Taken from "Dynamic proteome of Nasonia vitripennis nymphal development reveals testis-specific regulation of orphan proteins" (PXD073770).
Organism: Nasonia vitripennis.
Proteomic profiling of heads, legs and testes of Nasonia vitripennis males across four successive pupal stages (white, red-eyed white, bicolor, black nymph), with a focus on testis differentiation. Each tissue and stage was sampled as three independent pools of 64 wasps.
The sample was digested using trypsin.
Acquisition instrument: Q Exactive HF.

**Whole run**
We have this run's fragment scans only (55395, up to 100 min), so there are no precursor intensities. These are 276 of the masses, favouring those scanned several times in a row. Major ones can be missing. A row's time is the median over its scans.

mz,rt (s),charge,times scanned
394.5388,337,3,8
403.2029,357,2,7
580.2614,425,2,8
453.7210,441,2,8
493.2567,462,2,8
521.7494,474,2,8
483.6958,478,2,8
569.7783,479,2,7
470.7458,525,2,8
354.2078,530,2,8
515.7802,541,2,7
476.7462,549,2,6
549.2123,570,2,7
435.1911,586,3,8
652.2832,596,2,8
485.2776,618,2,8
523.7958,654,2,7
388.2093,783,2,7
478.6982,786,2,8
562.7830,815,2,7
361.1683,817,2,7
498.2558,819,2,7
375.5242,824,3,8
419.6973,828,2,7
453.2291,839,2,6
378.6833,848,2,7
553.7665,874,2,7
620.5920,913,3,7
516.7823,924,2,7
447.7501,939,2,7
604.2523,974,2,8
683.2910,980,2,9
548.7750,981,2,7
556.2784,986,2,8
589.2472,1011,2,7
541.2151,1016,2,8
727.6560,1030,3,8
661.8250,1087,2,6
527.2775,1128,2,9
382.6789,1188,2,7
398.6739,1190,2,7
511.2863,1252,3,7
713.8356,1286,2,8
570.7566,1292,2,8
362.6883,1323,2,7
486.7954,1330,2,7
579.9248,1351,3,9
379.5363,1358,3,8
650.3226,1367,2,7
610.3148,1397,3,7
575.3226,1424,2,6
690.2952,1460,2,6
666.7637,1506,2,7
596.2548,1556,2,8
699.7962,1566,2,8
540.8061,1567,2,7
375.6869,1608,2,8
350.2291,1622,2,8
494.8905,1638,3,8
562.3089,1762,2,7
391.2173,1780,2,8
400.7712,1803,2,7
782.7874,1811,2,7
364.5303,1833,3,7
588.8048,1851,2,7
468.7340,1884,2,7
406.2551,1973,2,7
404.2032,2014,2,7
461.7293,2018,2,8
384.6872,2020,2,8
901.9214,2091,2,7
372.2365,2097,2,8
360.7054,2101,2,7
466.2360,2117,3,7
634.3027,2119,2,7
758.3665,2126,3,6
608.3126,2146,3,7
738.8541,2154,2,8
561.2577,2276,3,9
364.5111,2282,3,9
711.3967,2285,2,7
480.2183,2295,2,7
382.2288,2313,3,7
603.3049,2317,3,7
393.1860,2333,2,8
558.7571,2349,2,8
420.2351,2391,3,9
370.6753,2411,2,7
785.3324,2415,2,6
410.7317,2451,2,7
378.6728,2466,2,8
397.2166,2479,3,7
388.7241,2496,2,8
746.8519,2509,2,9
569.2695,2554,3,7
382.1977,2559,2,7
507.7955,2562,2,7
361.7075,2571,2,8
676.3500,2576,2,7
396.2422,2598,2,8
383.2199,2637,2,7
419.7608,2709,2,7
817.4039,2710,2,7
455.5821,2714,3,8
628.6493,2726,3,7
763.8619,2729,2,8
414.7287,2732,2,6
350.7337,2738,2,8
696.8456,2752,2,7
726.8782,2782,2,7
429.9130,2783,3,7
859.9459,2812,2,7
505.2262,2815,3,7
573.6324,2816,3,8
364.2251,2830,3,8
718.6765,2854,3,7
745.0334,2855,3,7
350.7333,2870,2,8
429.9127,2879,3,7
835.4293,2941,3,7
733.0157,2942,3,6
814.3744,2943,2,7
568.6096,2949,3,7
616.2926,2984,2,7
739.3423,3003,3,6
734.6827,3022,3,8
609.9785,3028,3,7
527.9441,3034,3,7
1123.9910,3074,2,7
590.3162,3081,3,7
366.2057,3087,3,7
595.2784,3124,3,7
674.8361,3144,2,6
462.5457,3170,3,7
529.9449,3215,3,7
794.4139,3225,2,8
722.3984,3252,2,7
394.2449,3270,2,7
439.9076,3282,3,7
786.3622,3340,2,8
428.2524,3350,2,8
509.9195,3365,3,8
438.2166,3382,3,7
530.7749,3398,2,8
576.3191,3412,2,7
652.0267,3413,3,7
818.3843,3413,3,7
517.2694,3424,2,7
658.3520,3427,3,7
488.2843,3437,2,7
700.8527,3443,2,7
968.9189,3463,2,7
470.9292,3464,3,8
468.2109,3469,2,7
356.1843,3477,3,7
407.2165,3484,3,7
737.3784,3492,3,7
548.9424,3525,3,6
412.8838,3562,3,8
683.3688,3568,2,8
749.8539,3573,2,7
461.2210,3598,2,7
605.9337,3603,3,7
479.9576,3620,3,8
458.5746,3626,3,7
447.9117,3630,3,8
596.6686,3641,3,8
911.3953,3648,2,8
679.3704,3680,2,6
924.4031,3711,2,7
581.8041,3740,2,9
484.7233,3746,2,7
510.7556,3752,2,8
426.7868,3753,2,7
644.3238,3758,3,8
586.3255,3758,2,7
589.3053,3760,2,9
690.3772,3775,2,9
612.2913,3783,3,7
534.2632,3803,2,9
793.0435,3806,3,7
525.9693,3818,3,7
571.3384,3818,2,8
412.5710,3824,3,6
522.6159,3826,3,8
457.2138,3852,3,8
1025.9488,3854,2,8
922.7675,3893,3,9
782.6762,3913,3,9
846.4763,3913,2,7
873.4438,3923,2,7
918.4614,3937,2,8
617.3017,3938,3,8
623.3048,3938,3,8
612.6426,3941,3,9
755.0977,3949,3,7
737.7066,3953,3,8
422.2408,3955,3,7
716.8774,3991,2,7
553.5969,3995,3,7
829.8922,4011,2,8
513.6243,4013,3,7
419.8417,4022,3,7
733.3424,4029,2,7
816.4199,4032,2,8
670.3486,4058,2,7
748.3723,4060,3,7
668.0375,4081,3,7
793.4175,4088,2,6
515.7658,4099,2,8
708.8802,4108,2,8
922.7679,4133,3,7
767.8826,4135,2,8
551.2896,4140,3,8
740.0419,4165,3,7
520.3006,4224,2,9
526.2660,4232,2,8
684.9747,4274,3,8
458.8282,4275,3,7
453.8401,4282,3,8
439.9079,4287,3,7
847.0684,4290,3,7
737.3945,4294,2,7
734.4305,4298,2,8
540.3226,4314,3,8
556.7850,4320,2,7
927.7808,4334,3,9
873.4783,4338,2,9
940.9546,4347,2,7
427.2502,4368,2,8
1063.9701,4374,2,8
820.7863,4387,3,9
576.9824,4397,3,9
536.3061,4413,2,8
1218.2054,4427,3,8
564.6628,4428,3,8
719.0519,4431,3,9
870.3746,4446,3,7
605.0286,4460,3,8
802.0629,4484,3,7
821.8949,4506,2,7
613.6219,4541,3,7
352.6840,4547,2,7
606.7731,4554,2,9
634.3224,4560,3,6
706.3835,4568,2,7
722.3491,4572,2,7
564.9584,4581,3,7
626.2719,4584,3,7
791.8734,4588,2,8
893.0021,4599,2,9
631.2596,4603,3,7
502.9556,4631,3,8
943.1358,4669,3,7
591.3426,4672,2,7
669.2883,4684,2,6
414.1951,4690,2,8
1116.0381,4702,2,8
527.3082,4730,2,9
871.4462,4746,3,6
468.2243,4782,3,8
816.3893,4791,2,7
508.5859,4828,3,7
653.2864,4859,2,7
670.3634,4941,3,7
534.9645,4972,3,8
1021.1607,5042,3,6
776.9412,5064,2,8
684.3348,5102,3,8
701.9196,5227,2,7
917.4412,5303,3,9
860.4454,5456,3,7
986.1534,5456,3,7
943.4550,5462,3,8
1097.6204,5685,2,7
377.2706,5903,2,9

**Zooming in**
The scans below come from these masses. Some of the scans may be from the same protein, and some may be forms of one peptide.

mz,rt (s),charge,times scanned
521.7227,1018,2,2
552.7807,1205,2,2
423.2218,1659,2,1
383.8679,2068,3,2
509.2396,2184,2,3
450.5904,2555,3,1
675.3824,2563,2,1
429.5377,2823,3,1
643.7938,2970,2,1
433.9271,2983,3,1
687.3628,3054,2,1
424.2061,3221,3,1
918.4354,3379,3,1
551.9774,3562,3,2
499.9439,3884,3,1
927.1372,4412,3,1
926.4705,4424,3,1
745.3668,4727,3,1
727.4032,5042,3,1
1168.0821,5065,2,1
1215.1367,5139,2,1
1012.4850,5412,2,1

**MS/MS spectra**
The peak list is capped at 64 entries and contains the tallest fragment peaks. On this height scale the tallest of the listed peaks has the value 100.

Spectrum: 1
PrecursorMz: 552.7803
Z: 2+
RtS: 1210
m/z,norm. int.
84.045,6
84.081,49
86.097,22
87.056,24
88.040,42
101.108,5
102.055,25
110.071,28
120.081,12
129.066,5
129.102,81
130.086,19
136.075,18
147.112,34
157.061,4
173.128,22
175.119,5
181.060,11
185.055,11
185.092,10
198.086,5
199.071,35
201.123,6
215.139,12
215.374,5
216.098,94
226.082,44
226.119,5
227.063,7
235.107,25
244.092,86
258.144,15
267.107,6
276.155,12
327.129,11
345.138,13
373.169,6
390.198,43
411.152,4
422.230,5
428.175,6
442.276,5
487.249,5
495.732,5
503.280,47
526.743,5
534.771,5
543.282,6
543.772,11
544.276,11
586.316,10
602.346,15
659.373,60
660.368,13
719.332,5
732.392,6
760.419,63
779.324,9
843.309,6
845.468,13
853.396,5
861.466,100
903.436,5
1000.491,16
Matched peaks: 84.05 -> immonium E-18, 84.08 -> immonium K-17, 86.10 -> immonium L/I, 87.06 -> a1, 101.11 -> immonium K, 102.06 -> immonium E, 129.10 -> y1-18, 130.09 -> y1-17, 147.11 -> y1, 216.10 -> a2, 226.08 -> b2-18, 227.06 -> b2-17, 244.09 -> b2, 258.14 -> y2-18, 276.16 -> y2, 327.13 -> b3-18, 345.14 -> b3, 373.17 -> y3-17, 390.20 -> y3, 422.23 -> y8-18(2+), 428.18 -> b4-18, 487.25 -> y9-17(2+), 503.28 -> y4, 543.77 -> precursor-18(2+), 544.28 -> precursor-18(2+) iso1, 602.35 -> y5, 659.37 -> y6, 760.42 -> y7, 861.47 -> y8
Interpretation: NETTGVINEK
P(correct): 0.99

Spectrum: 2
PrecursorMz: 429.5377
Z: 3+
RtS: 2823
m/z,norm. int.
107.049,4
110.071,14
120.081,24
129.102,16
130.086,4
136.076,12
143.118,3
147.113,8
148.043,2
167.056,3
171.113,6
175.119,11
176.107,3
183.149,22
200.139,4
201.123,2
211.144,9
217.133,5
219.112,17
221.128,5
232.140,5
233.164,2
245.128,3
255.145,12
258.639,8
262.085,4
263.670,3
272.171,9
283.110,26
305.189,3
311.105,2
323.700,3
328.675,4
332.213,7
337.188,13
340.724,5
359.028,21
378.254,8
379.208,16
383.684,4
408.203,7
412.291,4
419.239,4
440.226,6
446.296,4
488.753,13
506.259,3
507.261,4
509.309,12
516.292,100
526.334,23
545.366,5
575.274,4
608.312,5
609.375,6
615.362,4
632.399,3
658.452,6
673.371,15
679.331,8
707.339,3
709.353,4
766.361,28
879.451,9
Matched peaks: 110.07 -> immonium H, 120.08 -> immonium F, 136.08 -> immonium Y, 175.12 -> y1, 232.14 -> y2, 258.64 -> y4(2+), 283.11 -> a2, 311.11 -> b2, 379.21 -> y3, 383.68 -> y6(2+), 408.20 -> precursor-64(3+), 440.23 -> y7(2+), 488.75 -> y8(2+), 679.33 -> y5, 707.34 -> b6-64, 766.36 -> y6, 879.45 -> y7
Interpretation: M(ox)YPLSYHFGR
P(correct): 0.99
Probable second peptide in the scan: KLAVNM(ox)VPFPR/3 at m/z 429.91, with 272.17 -> y2, 412.29 -> b4, 419.24 -> y3, 516.29 -> y4, 526.33 -> b5, 615.36 -> y5, 673.37 -> b6

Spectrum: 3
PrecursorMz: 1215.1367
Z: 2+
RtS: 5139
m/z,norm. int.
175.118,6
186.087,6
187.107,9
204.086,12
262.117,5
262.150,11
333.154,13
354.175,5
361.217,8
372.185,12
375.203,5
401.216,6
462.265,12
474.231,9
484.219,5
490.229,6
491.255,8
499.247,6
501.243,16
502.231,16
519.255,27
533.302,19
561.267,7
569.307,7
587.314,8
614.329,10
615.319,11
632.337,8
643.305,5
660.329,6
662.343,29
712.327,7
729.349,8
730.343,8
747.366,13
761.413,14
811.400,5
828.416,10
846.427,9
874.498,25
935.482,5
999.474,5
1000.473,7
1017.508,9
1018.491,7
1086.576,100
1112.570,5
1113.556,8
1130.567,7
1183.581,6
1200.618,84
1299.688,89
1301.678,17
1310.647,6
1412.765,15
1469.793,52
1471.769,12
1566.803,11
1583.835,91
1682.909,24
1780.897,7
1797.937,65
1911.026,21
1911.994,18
Matched peaks: 175.12 -> y1, 186.09 -> int(AN), 187.11 -> b2, 262.12 -> int(NF), 262.15 -> y2, 333.15 -> int(ANF), 354.18 -> b4-18, 361.22 -> y3, 372.19 -> b4, 375.20 -> int(NFI), 462.27 -> y4, 490.23 -> int(NFID), 501.24 -> b5-18, 502.23 -> b5-17, 519.26 -> b5, 533.30 -> y5, 614.33 -> b6-18, 615.32 -> b6-17, 632.34 -> b6, 662.34 -> y6, 729.35 -> b7-18, 730.34 -> b7-17, 747.37 -> b7, 761.41 -> y7, 828.42 -> b8-18, 846.43 -> b8, 874.50 -> y8, 999.47 -> b10-18, 1000.47 -> b10-17, 1017.51 -> b10, 1086.58 -> y10, 1112.57 -> b11-18, 1113.56 -> b11-17, 1130.57 -> b11, 1183.58 -> y11-17, 1200.62 -> y11, 1299.69 -> y12, 1412.77 -> y13, 1469.79 -> y14, 1566.80 -> y15-17, 1583.84 -> y15, 1682.91 -> y16, 1780.90 -> y17-17, 1797.94 -> y17, 1911.03 -> y18
Interpretation: SVANFIDVNGIVNPDLVEATVSR
P(correct): 0.99

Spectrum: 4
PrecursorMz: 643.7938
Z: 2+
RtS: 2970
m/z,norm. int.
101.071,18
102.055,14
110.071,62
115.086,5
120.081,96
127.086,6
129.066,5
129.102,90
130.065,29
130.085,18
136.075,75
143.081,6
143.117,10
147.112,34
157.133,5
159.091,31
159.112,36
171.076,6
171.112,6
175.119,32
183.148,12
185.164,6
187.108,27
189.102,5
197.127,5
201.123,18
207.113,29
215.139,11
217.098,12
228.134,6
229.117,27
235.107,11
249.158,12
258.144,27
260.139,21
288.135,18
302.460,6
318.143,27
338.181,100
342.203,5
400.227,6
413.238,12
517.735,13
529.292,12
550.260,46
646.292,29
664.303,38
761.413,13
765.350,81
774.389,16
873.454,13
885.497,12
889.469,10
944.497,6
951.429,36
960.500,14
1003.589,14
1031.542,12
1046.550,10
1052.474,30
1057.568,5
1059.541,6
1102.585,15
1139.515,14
Matched peaks: 120.08 -> immonium F, 136.08 -> immonium Y, 159.09 -> immonium W, 175.12 -> y1, 207.11 -> a2, 217.10 -> b2-18, 235.11 -> b2, 260.14 -> int(TW-28), 288.14 -> int(TW), 318.14 -> b3-18, 338.18 -> y2, 517.74 -> y8-18(2+), 550.26 -> y4, 646.29 -> y5-18, 664.30 -> y5, 765.35 -> y6, 951.43 -> y7, 1052.47 -> y8, 1139.52 -> y9
Interpretation: FSTWTNPDYR
P(correct): 0.99

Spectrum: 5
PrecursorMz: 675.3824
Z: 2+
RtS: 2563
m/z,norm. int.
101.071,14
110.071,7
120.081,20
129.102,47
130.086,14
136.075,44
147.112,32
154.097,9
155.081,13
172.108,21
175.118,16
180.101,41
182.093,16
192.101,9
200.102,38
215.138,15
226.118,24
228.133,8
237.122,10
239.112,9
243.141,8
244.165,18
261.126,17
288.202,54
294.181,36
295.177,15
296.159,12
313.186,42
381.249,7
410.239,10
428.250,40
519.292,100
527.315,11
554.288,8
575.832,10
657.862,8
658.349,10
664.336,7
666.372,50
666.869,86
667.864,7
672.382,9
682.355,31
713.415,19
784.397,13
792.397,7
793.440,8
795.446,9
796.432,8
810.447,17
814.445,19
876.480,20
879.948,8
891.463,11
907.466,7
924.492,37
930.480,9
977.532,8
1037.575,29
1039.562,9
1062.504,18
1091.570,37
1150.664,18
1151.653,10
Matched peaks: 101.07 -> a1, 120.08 -> immonium F, 129.10 -> y1-18, 130.09 -> y1-17, 136.08 -> immonium Y, 147.11 -> y1, 172.11 -> a2, 182.09 -> b2-18, 200.10 -> b2, 226.12 -> int(PQ), 228.13 -> int(LN), 294.18 -> y2, 295.18 -> b3-18, 296.16 -> b3-17, 313.19 -> b3, 519.29 -> y4, 575.83 -> y9(2+), 666.37 -> precursor-18(2+), 666.87 -> precursor-17(2+), 682.36 -> y5, 810.45 -> y6, 814.45 -> b7-17, 907.47 -> y7-17, 924.49 -> y7, 1037.58 -> y8, 1039.56 -> b9-17, 1150.66 -> y9
Interpretation: QALLNKYPQFK
P(correct): 0.99
Probable second peptide in the scan: IM(ox)NTYSVVPSPK/2 at m/z 676.35, with 244.17 -> y2, 261.13 -> b2, 428.25 -> y4, 527.32 -> y5, 713.42 -> y7, 876.48 -> y8, 977.53 -> y9, 1091.57 -> y10

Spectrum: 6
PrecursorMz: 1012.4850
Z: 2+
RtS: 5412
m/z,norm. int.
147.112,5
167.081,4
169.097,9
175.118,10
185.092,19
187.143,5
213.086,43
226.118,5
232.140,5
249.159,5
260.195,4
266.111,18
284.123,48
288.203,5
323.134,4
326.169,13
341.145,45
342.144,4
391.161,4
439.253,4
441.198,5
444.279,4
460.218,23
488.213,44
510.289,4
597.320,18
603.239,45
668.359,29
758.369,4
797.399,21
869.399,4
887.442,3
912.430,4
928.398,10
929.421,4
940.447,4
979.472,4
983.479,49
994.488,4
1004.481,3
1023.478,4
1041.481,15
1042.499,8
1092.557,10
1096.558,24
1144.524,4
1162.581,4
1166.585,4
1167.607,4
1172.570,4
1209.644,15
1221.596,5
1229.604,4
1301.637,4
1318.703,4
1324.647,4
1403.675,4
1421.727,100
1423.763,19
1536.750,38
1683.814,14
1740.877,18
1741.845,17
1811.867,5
Matched peaks: 147.11 -> y1, 169.10 -> int(PA), 185.09 -> a2, 213.09 -> b2, 226.12 -> int(PAG), 260.20 -> y2, 266.11 -> b3-18, 284.12 -> b3, 323.13 -> b4-18, 326.17 -> int(PDL), 341.15 -> b4, 391.16 -> int(AGFD), 439.25 -> int(PDLI), 441.20 -> int(DPDL), 460.22 -> a5, 488.21 -> b5, 510.29 -> y4, 597.32 -> y5, 603.24 -> b6, 668.36 -> y6, 797.40 -> y7, 928.40 -> b9, 983.48 -> y8, 1023.48 -> b10-18, 1041.48 -> b10, 1096.56 -> y9, 1209.64 -> y10, 1421.73 -> y12, 1536.75 -> y13, 1683.81 -> y14, 1811.87 -> y16
Interpretation: DPAGFDPDLIWEASSYLK
P(correct): 0.99

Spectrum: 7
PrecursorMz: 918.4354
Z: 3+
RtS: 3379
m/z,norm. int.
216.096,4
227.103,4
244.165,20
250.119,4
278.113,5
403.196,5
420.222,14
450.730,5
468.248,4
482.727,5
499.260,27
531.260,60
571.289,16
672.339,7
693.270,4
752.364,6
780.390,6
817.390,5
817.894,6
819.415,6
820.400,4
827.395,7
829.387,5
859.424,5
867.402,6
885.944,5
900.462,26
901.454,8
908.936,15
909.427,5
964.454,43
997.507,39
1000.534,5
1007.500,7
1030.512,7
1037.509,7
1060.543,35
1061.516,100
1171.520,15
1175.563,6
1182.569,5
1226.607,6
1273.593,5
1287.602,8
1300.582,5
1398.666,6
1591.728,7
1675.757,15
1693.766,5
Matched peaks: 227.10 -> int(PE), 250.12 -> int(NY-28), 278.11 -> int(NY), 403.20 -> b3-17, 420.22 -> b3, 450.73 -> y9-64(2+), 482.73 -> y9(2+), 499.26 -> b4-18, 531.26 -> y10(2+), 867.40 -> y8, 900.46 -> y9-64, 964.45 -> y9, 997.51 -> y10-64, 1000.53 -> b8, 1061.52 -> y10, 1175.56 -> y11, 1398.67 -> b12-17, 1675.76 -> b14-17
Interpretation: QKYPELQIDGENYNPPGANM(ox)M(ox)LAK
P(correct): 0.90

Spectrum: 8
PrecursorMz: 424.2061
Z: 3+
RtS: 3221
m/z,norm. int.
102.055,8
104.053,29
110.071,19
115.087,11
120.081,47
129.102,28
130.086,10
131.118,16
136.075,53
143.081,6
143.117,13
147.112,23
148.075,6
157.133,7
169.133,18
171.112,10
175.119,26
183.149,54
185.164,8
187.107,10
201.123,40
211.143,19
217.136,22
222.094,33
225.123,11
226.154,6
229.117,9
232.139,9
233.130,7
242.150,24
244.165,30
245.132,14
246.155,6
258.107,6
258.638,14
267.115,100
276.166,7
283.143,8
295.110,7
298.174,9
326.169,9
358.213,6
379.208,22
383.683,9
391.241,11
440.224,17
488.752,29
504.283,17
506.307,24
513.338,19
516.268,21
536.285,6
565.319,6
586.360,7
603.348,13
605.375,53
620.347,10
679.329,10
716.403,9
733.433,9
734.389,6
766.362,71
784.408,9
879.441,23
Relative to scan 2, the neutral mass is about 15.99 Da lighter. The peaks in common include that scan's y3, y4(2+), y5, y6, y6(2+), y7, y7(2+) and y8(2+). Moved by the same mass: that scan's b2 to 295.11.
Matched peaks: 104.05 -> immonium M, 110.07 -> immonium H, 120.08 -> immonium F, 136.08 -> immonium Y, 175.12 -> y1, 183.15 -> int(PL-28), 201.12 -> int(LS), 211.14 -> int(PL), 232.14 -> y2, 258.64 -> y4(2+), 267.12 -> a2, 295.11 -> b2, 298.17 -> int(PLS), 326.17 -> y8(3+), 379.21 -> y3, 383.68 -> y6(2+), 440.22 -> y7(2+), 488.75 -> y8(2+), 516.27 -> y4, 679.33 -> y5, 766.36 -> y6, 879.44 -> y7
Interpretation: MYPLSYHFGR
P(correct): 0.99

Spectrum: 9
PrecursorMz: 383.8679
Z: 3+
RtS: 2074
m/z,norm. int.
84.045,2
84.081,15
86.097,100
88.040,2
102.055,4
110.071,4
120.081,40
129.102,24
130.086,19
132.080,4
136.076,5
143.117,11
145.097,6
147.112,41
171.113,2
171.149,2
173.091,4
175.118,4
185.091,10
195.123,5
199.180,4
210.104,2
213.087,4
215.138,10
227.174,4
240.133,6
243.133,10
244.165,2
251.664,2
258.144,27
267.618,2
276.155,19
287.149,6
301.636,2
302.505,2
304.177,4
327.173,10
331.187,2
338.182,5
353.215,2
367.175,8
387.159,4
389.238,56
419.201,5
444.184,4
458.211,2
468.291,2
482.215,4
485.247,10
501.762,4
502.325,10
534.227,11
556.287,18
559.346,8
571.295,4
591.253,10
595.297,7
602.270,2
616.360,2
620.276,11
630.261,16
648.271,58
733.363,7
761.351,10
Matched peaks: 84.05 -> immonium E-18, 84.08 -> immonium K-17, 86.10 -> immonium L/I, 88.04 -> immonium D, 102.06 -> immonium E, 120.08 -> immonium F, 129.10 -> y1-18, 130.09 -> y1-17, 143.12 -> int(GL-28), 147.11 -> y1, 171.11 -> int(GL), 195.12 -> y3(2+), 199.18 -> int(LL-28), 210.10 -> b3(2+), 215.14 -> int(LE-28), 227.17 -> int(LL), 243.13 -> int(LE), 251.66 -> y4(2+), 258.14 -> y2-18, 267.62 -> b4(2+), 276.16 -> y2, 287.15 -> b2-17, 304.18 -> b2, 387.16 -> int(RDD), 389.24 -> y3, 419.20 -> b3, 444.18 -> int(RDDG), 501.76 -> y9(2+), 502.33 -> y4, 534.23 -> b4, 559.35 -> y5, 591.25 -> b5, 616.36 -> y6, 620.28 -> a6, 630.26 -> b6-18, 648.27 -> b6, 733.36 -> a7, 761.35 -> b7
Interpretation: FRDDGGLLEK
P(correct): 0.99

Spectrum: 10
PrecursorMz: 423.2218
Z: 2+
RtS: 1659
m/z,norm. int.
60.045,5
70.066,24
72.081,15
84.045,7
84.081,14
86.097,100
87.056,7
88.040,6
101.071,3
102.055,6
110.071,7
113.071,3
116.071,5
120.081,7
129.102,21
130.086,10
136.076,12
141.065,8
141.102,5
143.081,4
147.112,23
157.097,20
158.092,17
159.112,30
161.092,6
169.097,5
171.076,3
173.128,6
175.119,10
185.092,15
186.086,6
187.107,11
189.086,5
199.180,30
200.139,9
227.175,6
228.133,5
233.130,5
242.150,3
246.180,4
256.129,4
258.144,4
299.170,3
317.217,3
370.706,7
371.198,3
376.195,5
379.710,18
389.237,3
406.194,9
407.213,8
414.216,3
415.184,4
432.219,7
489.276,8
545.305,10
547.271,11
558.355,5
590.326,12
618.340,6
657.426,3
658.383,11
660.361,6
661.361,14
Matched peaks: 72.08 -> immonium V, 84.08 -> immonium K-17, 86.10 -> immonium L/I, 87.06 -> a1, 88.04 -> immonium D, 129.10 -> y1-18, 130.09 -> y1-17, 147.11 -> y1, 158.09 -> a2, 186.09 -> b2, 246.18 -> y2, 299.17 -> b3, 317.22 -> y3, 414.22 -> precursor-18(2+), 415.18 -> int(ALDD), 547.27 -> y5
Interpretation: NALDDAVK
P(correct): 0.99

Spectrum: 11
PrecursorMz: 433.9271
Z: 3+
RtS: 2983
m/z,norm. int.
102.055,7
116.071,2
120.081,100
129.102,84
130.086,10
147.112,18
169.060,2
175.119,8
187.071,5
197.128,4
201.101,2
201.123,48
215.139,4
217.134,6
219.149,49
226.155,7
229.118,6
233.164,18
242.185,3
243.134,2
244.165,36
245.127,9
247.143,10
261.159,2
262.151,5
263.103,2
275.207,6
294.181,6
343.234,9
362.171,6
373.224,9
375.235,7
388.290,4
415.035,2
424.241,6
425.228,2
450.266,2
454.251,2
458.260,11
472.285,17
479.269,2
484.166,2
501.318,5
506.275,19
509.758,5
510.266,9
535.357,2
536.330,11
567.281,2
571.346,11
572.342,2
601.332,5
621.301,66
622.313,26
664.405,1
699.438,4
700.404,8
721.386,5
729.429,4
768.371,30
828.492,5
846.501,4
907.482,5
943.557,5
Matched peaks: 120.08 -> immonium F, 129.10 -> y1-18, 130.09 -> y1-17, 147.11 -> y1, 201.12 -> a2, 226.16 -> y2-18, 229.12 -> b2, 244.17 -> y2, 343.23 -> y3, 373.22 -> int(KPF), 458.26 -> y4, 472.29 -> y8(2+), 479.27 -> b8(2+), 501.32 -> int(KPFK), 536.33 -> y9(2+), 571.35 -> y5, 601.33 -> b5, 699.44 -> y6, 700.40 -> int(PFKIDV), 729.43 -> b6, 828.49 -> y7-18, 846.50 -> y7, 943.56 -> y8
Interpretation: DIKPFKIDVPK
P(correct): 0.99

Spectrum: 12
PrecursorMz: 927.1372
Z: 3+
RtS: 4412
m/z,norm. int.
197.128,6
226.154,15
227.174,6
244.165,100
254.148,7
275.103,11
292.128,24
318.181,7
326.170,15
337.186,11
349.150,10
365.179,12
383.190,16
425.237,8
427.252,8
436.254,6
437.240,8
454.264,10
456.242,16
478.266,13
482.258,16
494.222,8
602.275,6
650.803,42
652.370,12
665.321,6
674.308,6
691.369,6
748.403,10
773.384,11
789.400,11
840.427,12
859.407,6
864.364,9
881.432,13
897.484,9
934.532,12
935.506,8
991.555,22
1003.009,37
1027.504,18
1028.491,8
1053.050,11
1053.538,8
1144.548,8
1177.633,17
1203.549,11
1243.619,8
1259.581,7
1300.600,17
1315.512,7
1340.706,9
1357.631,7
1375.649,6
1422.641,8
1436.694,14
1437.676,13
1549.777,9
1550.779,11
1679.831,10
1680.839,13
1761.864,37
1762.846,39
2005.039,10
Matched peaks: 226.15 -> y2-18, 244.17 -> y2, 254.15 -> int(GPV), 275.10 -> b2-17, 292.13 -> b2, 326.17 -> int(PVE), 349.15 -> b3, 383.19 -> int(GPVE), 425.24 -> int(PVEV), 456.24 -> y4, 652.37 -> y6, 665.32 -> int(PDLPNQ), 674.31 -> b6, 773.38 -> b7, 840.43 -> y15(2+), 934.53 -> y9, 991.56 -> y10, 1003.01 -> y18(2+), 1177.63 -> y11, 1243.62 -> y23(2+), 1340.71 -> y12, 1437.68 -> b13, 1679.83 -> y15, 1680.84 -> y15 iso1, 2005.04 -> y18
Interpretation: YQGPVEVPDLPNQYWGPGKPVPDPK isolated at M+2
P(correct): 0.99

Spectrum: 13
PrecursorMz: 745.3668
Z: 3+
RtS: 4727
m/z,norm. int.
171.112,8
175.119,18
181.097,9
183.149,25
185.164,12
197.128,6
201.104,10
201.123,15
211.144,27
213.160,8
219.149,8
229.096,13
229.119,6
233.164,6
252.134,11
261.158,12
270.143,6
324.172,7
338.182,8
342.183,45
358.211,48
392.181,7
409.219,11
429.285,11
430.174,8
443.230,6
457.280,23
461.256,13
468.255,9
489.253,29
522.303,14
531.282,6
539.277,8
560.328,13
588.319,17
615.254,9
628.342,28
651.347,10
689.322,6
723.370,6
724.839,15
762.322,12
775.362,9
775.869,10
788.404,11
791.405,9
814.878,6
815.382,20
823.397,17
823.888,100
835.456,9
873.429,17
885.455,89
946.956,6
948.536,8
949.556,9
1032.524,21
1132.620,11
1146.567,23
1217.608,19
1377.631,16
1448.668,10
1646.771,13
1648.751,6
Matched peaks: 175.12 -> y1, 183.15 -> int(PI-28), 197.13 -> int(VP), 201.10 -> a2, 211.14 -> int(PI), 233.16 -> int(IF-28), 252.13 -> int(PTA-18), 261.16 -> int(IF), 270.14 -> int(PTA), 324.17 -> b3-18, 338.18 -> y2, 342.18 -> b3, 358.21 -> int(PIF), 409.22 -> y3, 430.17 -> int(PTAC(cam)), 443.23 -> y7(2+), 457.28 -> int(PIFV), 461.26 -> a4, 489.25 -> b4, 522.30 -> y4, 560.33 -> a5, 588.32 -> b5, 615.25 -> int(PTAC(cam)AN), 651.35 -> y5, 689.32 -> y11(2+), 724.84 -> y12(2+), 775.36 -> y13(2+), 775.87 -> y13(2+) iso1, 788.40 -> y6, 814.88 -> y14-18(2+), 815.38 -> y14-17(2+), 823.89 -> y14(2+), 873.43 -> y15(2+), 885.46 -> y7, 946.96 -> y16(2+), 1032.52 -> y8, 1146.57 -> y9, 1217.61 -> y10, 1377.63 -> y11, 1448.67 -> y12, 1646.77 -> y14
Interpretation: MPIFVPTAC(cam)ANFPHELAYR
P(correct): 0.99

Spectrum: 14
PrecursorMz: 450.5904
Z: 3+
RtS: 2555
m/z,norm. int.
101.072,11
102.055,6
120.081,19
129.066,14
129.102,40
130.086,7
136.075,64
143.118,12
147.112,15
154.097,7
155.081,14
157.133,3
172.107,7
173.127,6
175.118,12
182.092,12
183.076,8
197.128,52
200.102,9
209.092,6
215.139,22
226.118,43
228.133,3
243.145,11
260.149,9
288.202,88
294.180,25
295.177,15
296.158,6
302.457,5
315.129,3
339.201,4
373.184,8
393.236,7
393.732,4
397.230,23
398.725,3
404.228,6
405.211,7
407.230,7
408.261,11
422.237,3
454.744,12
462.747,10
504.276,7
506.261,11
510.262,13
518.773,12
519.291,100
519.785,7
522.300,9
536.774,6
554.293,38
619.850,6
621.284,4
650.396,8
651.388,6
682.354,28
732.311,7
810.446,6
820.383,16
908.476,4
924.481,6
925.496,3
The same neutral mass as scan 5, at another charge and at about the same time. The peaks in common include scan 5's b2, y1, y2, y4, y5, y6 and y7.
Matched peaks: 101.07 -> a1, 120.08 -> immonium F, 129.10 -> y1-18, 130.09 -> y1-17, 136.08 -> immonium Y, 147.11 -> y1, 172.11 -> a2, 182.09 -> b2-18, 183.08 -> b2-17, 200.10 -> b2, 226.12 -> int(PQ), 228.13 -> int(LN), 243.15 -> int(NK), 260.15 -> y4(2+), 294.18 -> y2, 295.18 -> b3-18, 296.16 -> b3-17, 373.18 -> int(PQF), 404.23 -> y3-18, 405.21 -> y3-17, 407.23 -> b7-18(2+), 408.26 -> b4-18, 422.24 -> y3, 462.75 -> y7(2+), 519.29 -> y4, 519.79 -> b9-18(2+), 522.30 -> b5-18, 650.40 -> b6-18, 682.35 -> y5, 810.45 -> y6, 924.48 -> y7
Interpretation: QALLNKYPQFK
P(correct): 0.99

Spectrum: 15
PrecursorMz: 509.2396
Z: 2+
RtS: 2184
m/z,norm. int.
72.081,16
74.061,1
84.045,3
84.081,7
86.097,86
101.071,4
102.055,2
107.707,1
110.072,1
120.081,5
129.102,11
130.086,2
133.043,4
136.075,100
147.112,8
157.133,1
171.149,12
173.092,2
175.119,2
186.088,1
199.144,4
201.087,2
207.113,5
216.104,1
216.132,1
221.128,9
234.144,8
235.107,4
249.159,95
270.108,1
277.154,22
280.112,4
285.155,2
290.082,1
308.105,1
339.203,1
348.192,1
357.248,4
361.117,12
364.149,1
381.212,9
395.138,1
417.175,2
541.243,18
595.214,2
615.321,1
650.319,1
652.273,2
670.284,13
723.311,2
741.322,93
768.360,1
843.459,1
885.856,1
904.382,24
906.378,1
Matched peaks: 84.05 -> immonium E-18, 84.08 -> immonium K-17, 86.10 -> immonium L/I, 102.06 -> immonium E, 120.08 -> immonium F, 129.10 -> y1-18, 130.09 -> y1-17, 133.04 -> immonium C(cam), 136.08 -> immonium Y, 147.11 -> y1, 173.09 -> int(AE-28), 201.09 -> int(AE), 207.11 -> int(YA-28), 216.13 -> y2-18, 234.14 -> y2, 235.11 -> int(YA), 249.16 -> a2, 277.15 -> b2, 280.11 -> int(C(cam)F-28), 290.08 -> int(EC(cam)), 308.11 -> int(C(cam)F), 348.19 -> b3, 361.12 -> int(AEC(cam)), 364.15 -> int(YAE), 381.21 -> y3, 395.14 -> int(C(cam)FS), 541.24 -> y4, 652.27 -> y5-18, 670.28 -> y5, 723.31 -> y6-18, 741.32 -> y6, 904.38 -> y7
Interpretation: LYAEC(cam)FSK
P(correct): 0.99

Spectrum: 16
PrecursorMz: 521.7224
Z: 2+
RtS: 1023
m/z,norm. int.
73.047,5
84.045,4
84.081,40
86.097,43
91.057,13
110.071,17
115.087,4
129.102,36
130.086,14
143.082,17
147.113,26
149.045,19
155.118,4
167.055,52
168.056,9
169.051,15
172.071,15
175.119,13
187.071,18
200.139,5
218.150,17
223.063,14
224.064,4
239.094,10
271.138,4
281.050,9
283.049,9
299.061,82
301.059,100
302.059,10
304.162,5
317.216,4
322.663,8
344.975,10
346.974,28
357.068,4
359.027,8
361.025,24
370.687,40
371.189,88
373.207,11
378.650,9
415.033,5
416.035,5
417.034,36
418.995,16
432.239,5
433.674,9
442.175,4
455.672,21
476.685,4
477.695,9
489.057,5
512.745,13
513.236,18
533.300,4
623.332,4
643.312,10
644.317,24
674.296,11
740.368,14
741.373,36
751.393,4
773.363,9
Matched peaks: no ion series assigned
Interpretation: not identified

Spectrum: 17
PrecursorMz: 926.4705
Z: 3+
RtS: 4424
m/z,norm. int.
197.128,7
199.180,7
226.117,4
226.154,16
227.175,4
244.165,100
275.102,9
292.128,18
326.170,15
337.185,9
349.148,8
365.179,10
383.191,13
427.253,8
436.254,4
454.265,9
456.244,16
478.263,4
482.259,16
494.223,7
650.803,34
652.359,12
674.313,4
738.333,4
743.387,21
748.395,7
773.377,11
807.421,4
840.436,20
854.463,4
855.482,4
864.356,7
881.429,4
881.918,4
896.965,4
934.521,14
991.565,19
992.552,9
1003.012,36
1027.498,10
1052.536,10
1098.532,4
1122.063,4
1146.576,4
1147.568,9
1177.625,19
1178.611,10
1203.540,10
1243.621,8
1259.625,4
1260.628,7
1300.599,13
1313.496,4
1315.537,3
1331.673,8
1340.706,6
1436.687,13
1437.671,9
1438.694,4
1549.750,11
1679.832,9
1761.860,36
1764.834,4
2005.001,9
Matched peaks: 197.13 -> int(PV), 226.15 -> y2-18, 244.17 -> y2, 275.10 -> b2-17, 292.13 -> b2, 326.17 -> int(PVE), 349.15 -> b3, 383.19 -> int(GPVE), 456.24 -> y4, 652.36 -> y6, 674.31 -> b6, 773.38 -> b7, 840.44 -> y15(2+), 896.97 -> y16(2+), 934.52 -> y9, 991.57 -> y10, 1003.01 -> y18(2+), 1052.54 -> y19(2+), 1098.53 -> b10, 1177.63 -> y11, 1243.62 -> y23(2+), 1340.71 -> y12, 1437.67 -> b13, 1679.83 -> y15, 2005.00 -> y18
Interpretation: YQGPVEVPDLPNQYWGPGKPVPDPK
P(correct): 0.99

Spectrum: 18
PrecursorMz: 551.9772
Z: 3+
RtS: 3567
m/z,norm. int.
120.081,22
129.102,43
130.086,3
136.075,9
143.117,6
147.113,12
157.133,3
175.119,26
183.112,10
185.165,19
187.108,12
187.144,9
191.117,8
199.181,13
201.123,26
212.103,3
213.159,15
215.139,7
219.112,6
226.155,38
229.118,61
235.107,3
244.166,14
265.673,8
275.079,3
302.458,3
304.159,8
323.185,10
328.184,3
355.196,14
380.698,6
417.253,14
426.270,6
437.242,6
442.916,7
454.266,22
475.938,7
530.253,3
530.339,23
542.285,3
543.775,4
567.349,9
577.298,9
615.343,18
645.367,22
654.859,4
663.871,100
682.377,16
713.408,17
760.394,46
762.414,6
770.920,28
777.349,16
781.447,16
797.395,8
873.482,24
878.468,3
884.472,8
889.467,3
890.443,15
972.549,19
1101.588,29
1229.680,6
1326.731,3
Matched peaks: 175.12 -> y1, 185.17 -> int(VI-28), 201.12 -> a2, 213.16 -> int(VI), 226.16 -> int(PK), 229.12 -> b2, 265.67 -> y4(2+), 323.19 -> y5(2+), 328.18 -> b3, 355.20 -> int(PKE), 380.70 -> y6(2+), 417.25 -> y3, 437.24 -> y7(2+), 442.92 -> y11(3+), 454.27 -> int(VPKE), 475.94 -> y12(3+), 530.34 -> y4, 567.35 -> int(PKEVI), 615.34 -> y10(2+), 645.37 -> y5, 654.86 -> y11-18(2+), 663.87 -> y11(2+), 682.38 -> b6, 713.41 -> y12(2+), 760.39 -> y6, 762.41 -> y13-17(2+), 770.92 -> y13(2+), 781.45 -> b7, 873.48 -> y7, 972.55 -> y8, 1101.59 -> y9, 1229.68 -> y10, 1326.73 -> y11
Interpretation: IDVPKEVIDDLNKR
P(correct): 0.99

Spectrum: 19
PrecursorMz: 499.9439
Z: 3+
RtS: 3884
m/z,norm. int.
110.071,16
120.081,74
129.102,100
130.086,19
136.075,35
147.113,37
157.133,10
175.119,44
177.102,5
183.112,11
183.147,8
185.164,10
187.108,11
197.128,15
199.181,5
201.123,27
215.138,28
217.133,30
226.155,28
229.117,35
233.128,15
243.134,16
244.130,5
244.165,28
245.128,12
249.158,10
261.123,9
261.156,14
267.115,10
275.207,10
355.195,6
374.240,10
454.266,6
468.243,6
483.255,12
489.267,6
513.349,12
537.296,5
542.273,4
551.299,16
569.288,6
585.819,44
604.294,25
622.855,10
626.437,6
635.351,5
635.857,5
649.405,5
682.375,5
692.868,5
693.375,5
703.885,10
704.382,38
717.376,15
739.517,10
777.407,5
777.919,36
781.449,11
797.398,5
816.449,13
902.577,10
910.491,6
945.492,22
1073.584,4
Against scan 18, this peptide measures about 156.10 Da lighter. The peaks in common include that scan's b2, b6 and b7. Shifted by that mass: that scan's y3 to 261.16 (y2 here), y4 to 374.24 (y3 here), y5 to 489.27 (y4 here), y6 to 604.29 (y5 here), y7 to 717.38 (y6 here).
Matched peaks: 129.10 -> y1-18, 130.09 -> y1-17, 147.11 -> y1, 201.12 -> a2, 229.12 -> b2, 244.13 -> y2-17, 261.16 -> y2, 355.20 -> int(PKE), 374.24 -> y3, 454.27 -> int(VPKE), 489.27 -> y4, 537.30 -> y9(2+), 585.82 -> y10(2+), 604.29 -> y5, 635.35 -> y11(2+), 635.86 -> y11(2+) iso1, 682.38 -> b6, 692.87 -> y12(2+), 693.38 -> y12(2+) iso1, 717.38 -> y6, 781.45 -> b7, 816.45 -> y7, 945.49 -> y8, 1073.58 -> y9
Interpretation: IDVPKEVIDDLNK
P(correct): 0.99

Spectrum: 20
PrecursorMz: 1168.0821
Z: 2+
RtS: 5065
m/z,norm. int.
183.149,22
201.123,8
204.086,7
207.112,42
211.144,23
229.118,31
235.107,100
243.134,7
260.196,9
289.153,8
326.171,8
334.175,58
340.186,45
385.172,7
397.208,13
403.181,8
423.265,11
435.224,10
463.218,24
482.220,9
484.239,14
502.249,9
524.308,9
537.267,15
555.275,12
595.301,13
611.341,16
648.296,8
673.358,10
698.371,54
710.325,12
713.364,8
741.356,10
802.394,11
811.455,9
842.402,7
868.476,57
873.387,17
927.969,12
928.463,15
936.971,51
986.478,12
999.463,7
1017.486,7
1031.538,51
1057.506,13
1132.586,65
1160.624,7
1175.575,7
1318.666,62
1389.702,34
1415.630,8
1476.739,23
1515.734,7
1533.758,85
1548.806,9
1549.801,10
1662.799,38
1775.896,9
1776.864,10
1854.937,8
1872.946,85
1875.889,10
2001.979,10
Matched peaks: 183.15 -> int(PL-28), 201.12 -> int(IS), 207.11 -> a2, 211.14 -> int(PL), 229.12 -> int(VE), 235.11 -> b2, 243.13 -> int(LE), 260.20 -> y2, 326.17 -> int(VEP), 334.18 -> b3, 340.19 -> int(EPL), 397.21 -> int(PLEG), 435.22 -> a4, 463.22 -> b4, 484.24 -> int(PLEGS), 524.31 -> y4, 555.28 -> int(PLEGSA), 611.34 -> y5, 673.36 -> b6, 698.37 -> y6, 802.39 -> b7, 811.46 -> y7, 868.48 -> y8, 927.97 -> y17-18(2+), 928.46 -> y17-17(2+), 936.97 -> y17(2+), 1017.49 -> b10, 1031.54 -> y9, 1132.59 -> y10, 1318.67 -> y11, 1389.70 -> y12, 1476.74 -> y13, 1515.73 -> y14-18, 1533.76 -> y14, 1662.80 -> y15, 1775.90 -> y16, 1854.94 -> y17-18, 1872.95 -> y17, 2001.98 -> y18
Interpretation: SFVEPLEGSAWTYGISSTYLK
P(correct): 0.99

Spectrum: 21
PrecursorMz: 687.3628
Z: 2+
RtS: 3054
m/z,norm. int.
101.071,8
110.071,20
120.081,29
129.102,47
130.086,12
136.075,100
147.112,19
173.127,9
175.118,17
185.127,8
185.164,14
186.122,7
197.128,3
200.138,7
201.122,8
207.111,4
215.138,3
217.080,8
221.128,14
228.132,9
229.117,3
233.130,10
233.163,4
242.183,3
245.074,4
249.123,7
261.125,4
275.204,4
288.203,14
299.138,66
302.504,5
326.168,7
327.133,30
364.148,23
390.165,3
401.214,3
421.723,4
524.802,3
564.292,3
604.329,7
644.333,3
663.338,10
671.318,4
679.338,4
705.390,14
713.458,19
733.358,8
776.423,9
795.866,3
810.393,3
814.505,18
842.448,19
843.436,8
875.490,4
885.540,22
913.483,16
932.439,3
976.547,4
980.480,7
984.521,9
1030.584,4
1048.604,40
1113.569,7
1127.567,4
Matched peaks: no ion series assigned
Interpretation: unidentified

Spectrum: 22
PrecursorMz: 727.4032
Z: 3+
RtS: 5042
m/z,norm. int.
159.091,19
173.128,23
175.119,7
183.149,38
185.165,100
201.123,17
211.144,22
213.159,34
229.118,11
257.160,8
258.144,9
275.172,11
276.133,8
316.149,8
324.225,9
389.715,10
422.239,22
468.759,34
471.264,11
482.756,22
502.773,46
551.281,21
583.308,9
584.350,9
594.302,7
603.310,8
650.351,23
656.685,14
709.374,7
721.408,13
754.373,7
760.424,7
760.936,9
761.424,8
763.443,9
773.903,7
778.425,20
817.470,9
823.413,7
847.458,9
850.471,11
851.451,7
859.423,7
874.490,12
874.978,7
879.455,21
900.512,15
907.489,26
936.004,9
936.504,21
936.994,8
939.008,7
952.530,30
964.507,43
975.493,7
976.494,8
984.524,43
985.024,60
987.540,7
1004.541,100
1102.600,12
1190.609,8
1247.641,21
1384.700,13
Matched peaks: 159.09 -> immonium W, 173.13 -> int(SI-28), 183.15 -> int(LP-28), 185.17 -> a2, 201.12 -> int(SI), 211.14 -> int(LP), 213.16 -> b2, 229.12 -> int(VE), 257.16 -> y2-18, 258.14 -> y2-17, 275.17 -> y2, 276.13 -> int(FQ), 324.23 -> int(LPL), 422.24 -> y3, 471.26 -> int(PLLM(ox)), 502.77 -> y9(2+), 551.28 -> y4, 583.31 -> int(PGSIVE), 584.35 -> int(PLLM(ox)L), 650.35 -> y5, 656.69 -> y17(3+), 721.41 -> int(PLLM(ox)LH), 847.46 -> y15-64(2+), 850.47 -> y7, 879.46 -> y15(2+), 907.49 -> y8, 936.00 -> y16(2+), 952.53 -> y17-64(2+), 984.52 -> y17(2+), 985.02 -> y17(2+) iso1, 1004.54 -> y9, 1190.61 -> y10, 1247.64 -> y11, 1384.70 -> y12
Interpretation: VLPLLM(ox)LHGWPGSIVEFQK
P(correct): 0.99

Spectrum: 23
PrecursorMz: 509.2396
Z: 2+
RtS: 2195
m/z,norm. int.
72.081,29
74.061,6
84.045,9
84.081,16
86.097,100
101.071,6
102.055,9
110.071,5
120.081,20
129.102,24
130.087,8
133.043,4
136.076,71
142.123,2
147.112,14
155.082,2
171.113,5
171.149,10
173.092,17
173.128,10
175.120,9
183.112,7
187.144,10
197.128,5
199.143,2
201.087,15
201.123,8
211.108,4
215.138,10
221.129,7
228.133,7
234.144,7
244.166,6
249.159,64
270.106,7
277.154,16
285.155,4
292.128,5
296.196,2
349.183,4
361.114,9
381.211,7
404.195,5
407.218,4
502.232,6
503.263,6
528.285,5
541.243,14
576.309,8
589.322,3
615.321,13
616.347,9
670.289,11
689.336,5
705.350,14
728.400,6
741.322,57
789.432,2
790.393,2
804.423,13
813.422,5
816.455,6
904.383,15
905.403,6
Same precursor as scan 15 and at about the same time. The peaks in common include that scan's b2, y1, y2, y3, y4, y5, y6 and y7.
Matched peaks: 84.05 -> immonium E-18, 84.08 -> immonium K-17, 86.10 -> immonium L/I, 102.06 -> immonium E, 120.08 -> immonium F, 129.10 -> y1-18, 130.09 -> y1-17, 133.04 -> immonium C(cam), 136.08 -> immonium Y, 147.11 -> y1, 173.09 -> int(AE-28), 201.09 -> int(AE), 234.14 -> y2, 249.16 -> a2, 277.15 -> b2, 361.11 -> int(AEC(cam)), 381.21 -> y3, 541.24 -> y4, 670.29 -> y5, 741.32 -> y6, 904.38 -> y7
Interpretation: LYAEC(cam)FSK
P(correct): 0.99
Probable second peptide in the scan: LTVENLSSR/2 at m/z 509.78, with 175.12 -> y1, 215.14 -> b2, 349.18 -> y3, 576.31 -> y5, 705.35 -> y6, 804.42 -> y7

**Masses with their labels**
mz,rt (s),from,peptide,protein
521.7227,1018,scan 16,unknown,-
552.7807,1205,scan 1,NETTGVINEK,Signal peptidase complex subunit 2 (A0A7M7T9H9)
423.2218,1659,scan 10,NALDDAVK,Signal peptidase complex subunit 2 (A0A7M7T9H9)
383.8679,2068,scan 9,FRDDGGLLEK,EH1
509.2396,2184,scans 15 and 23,LYAEC(cam)FSK,EH1
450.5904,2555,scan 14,QALLNKYPQFK,EH1
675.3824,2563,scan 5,QALLNKYPQFK,EH1
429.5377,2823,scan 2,M(ox)YPLSYHFGR,EH1
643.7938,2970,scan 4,FSTWTNPDYR,EH1
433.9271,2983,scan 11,DIKPFKIDVPK,EH1
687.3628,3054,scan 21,unknown,-
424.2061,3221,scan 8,MYPLSYHFGR,EH1
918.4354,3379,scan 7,QKYPELQIDGENYNPPGANM(ox)M(ox)LAK,SelT-like protein (A0A7M7GGE9)
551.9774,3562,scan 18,IDVPKEVIDDLNKR,EH1
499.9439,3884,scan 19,IDVPKEVIDDLNK,EH1
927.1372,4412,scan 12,YQGPVEVPDLPNQYWGPGKPVPDPK isolated at M+2,EH1
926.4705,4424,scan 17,YQGPVEVPDLPNQYWGPGKPVPDPK,EH1
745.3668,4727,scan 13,MPIFVPTAC(cam)ANFPHELAYR,EH1
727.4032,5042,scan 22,VLPLLM(ox)LHGWPGSIVEFQK,EH1
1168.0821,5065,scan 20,SFVEPLEGSAWTYGISSTYLK,EH1
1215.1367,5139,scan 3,SVANFIDVNGIVNPDLVEATVSR,Signal peptidase complex subunit 2 (A0A7M7T9H9)
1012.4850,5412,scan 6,DPAGFDPDLIWEASSYLK,Signal peptidase complex subunit 2 (A0A7M7T9H9)

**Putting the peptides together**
- Scans 1, 3, 6 and 10: 4 peptides of Signal peptidase complex subunit 2 (A0A7M7T9H9). These scans cover residues 27-34, 117-134, 148-157 and 162-184 of its 196 residues.
- Scans 2, 4, 5, 8, 9, 11, 12, 13, 14, 15, 17, 18, 19, 20, 22 and 23: 12 peptides of Epoxide hydrolase (EH1, B3U0E6). These scans cover residues 21-65, 71-91, 107-117, 142-160, 279-288, 325-344, 369-376 and 386-404 of its 470 residues.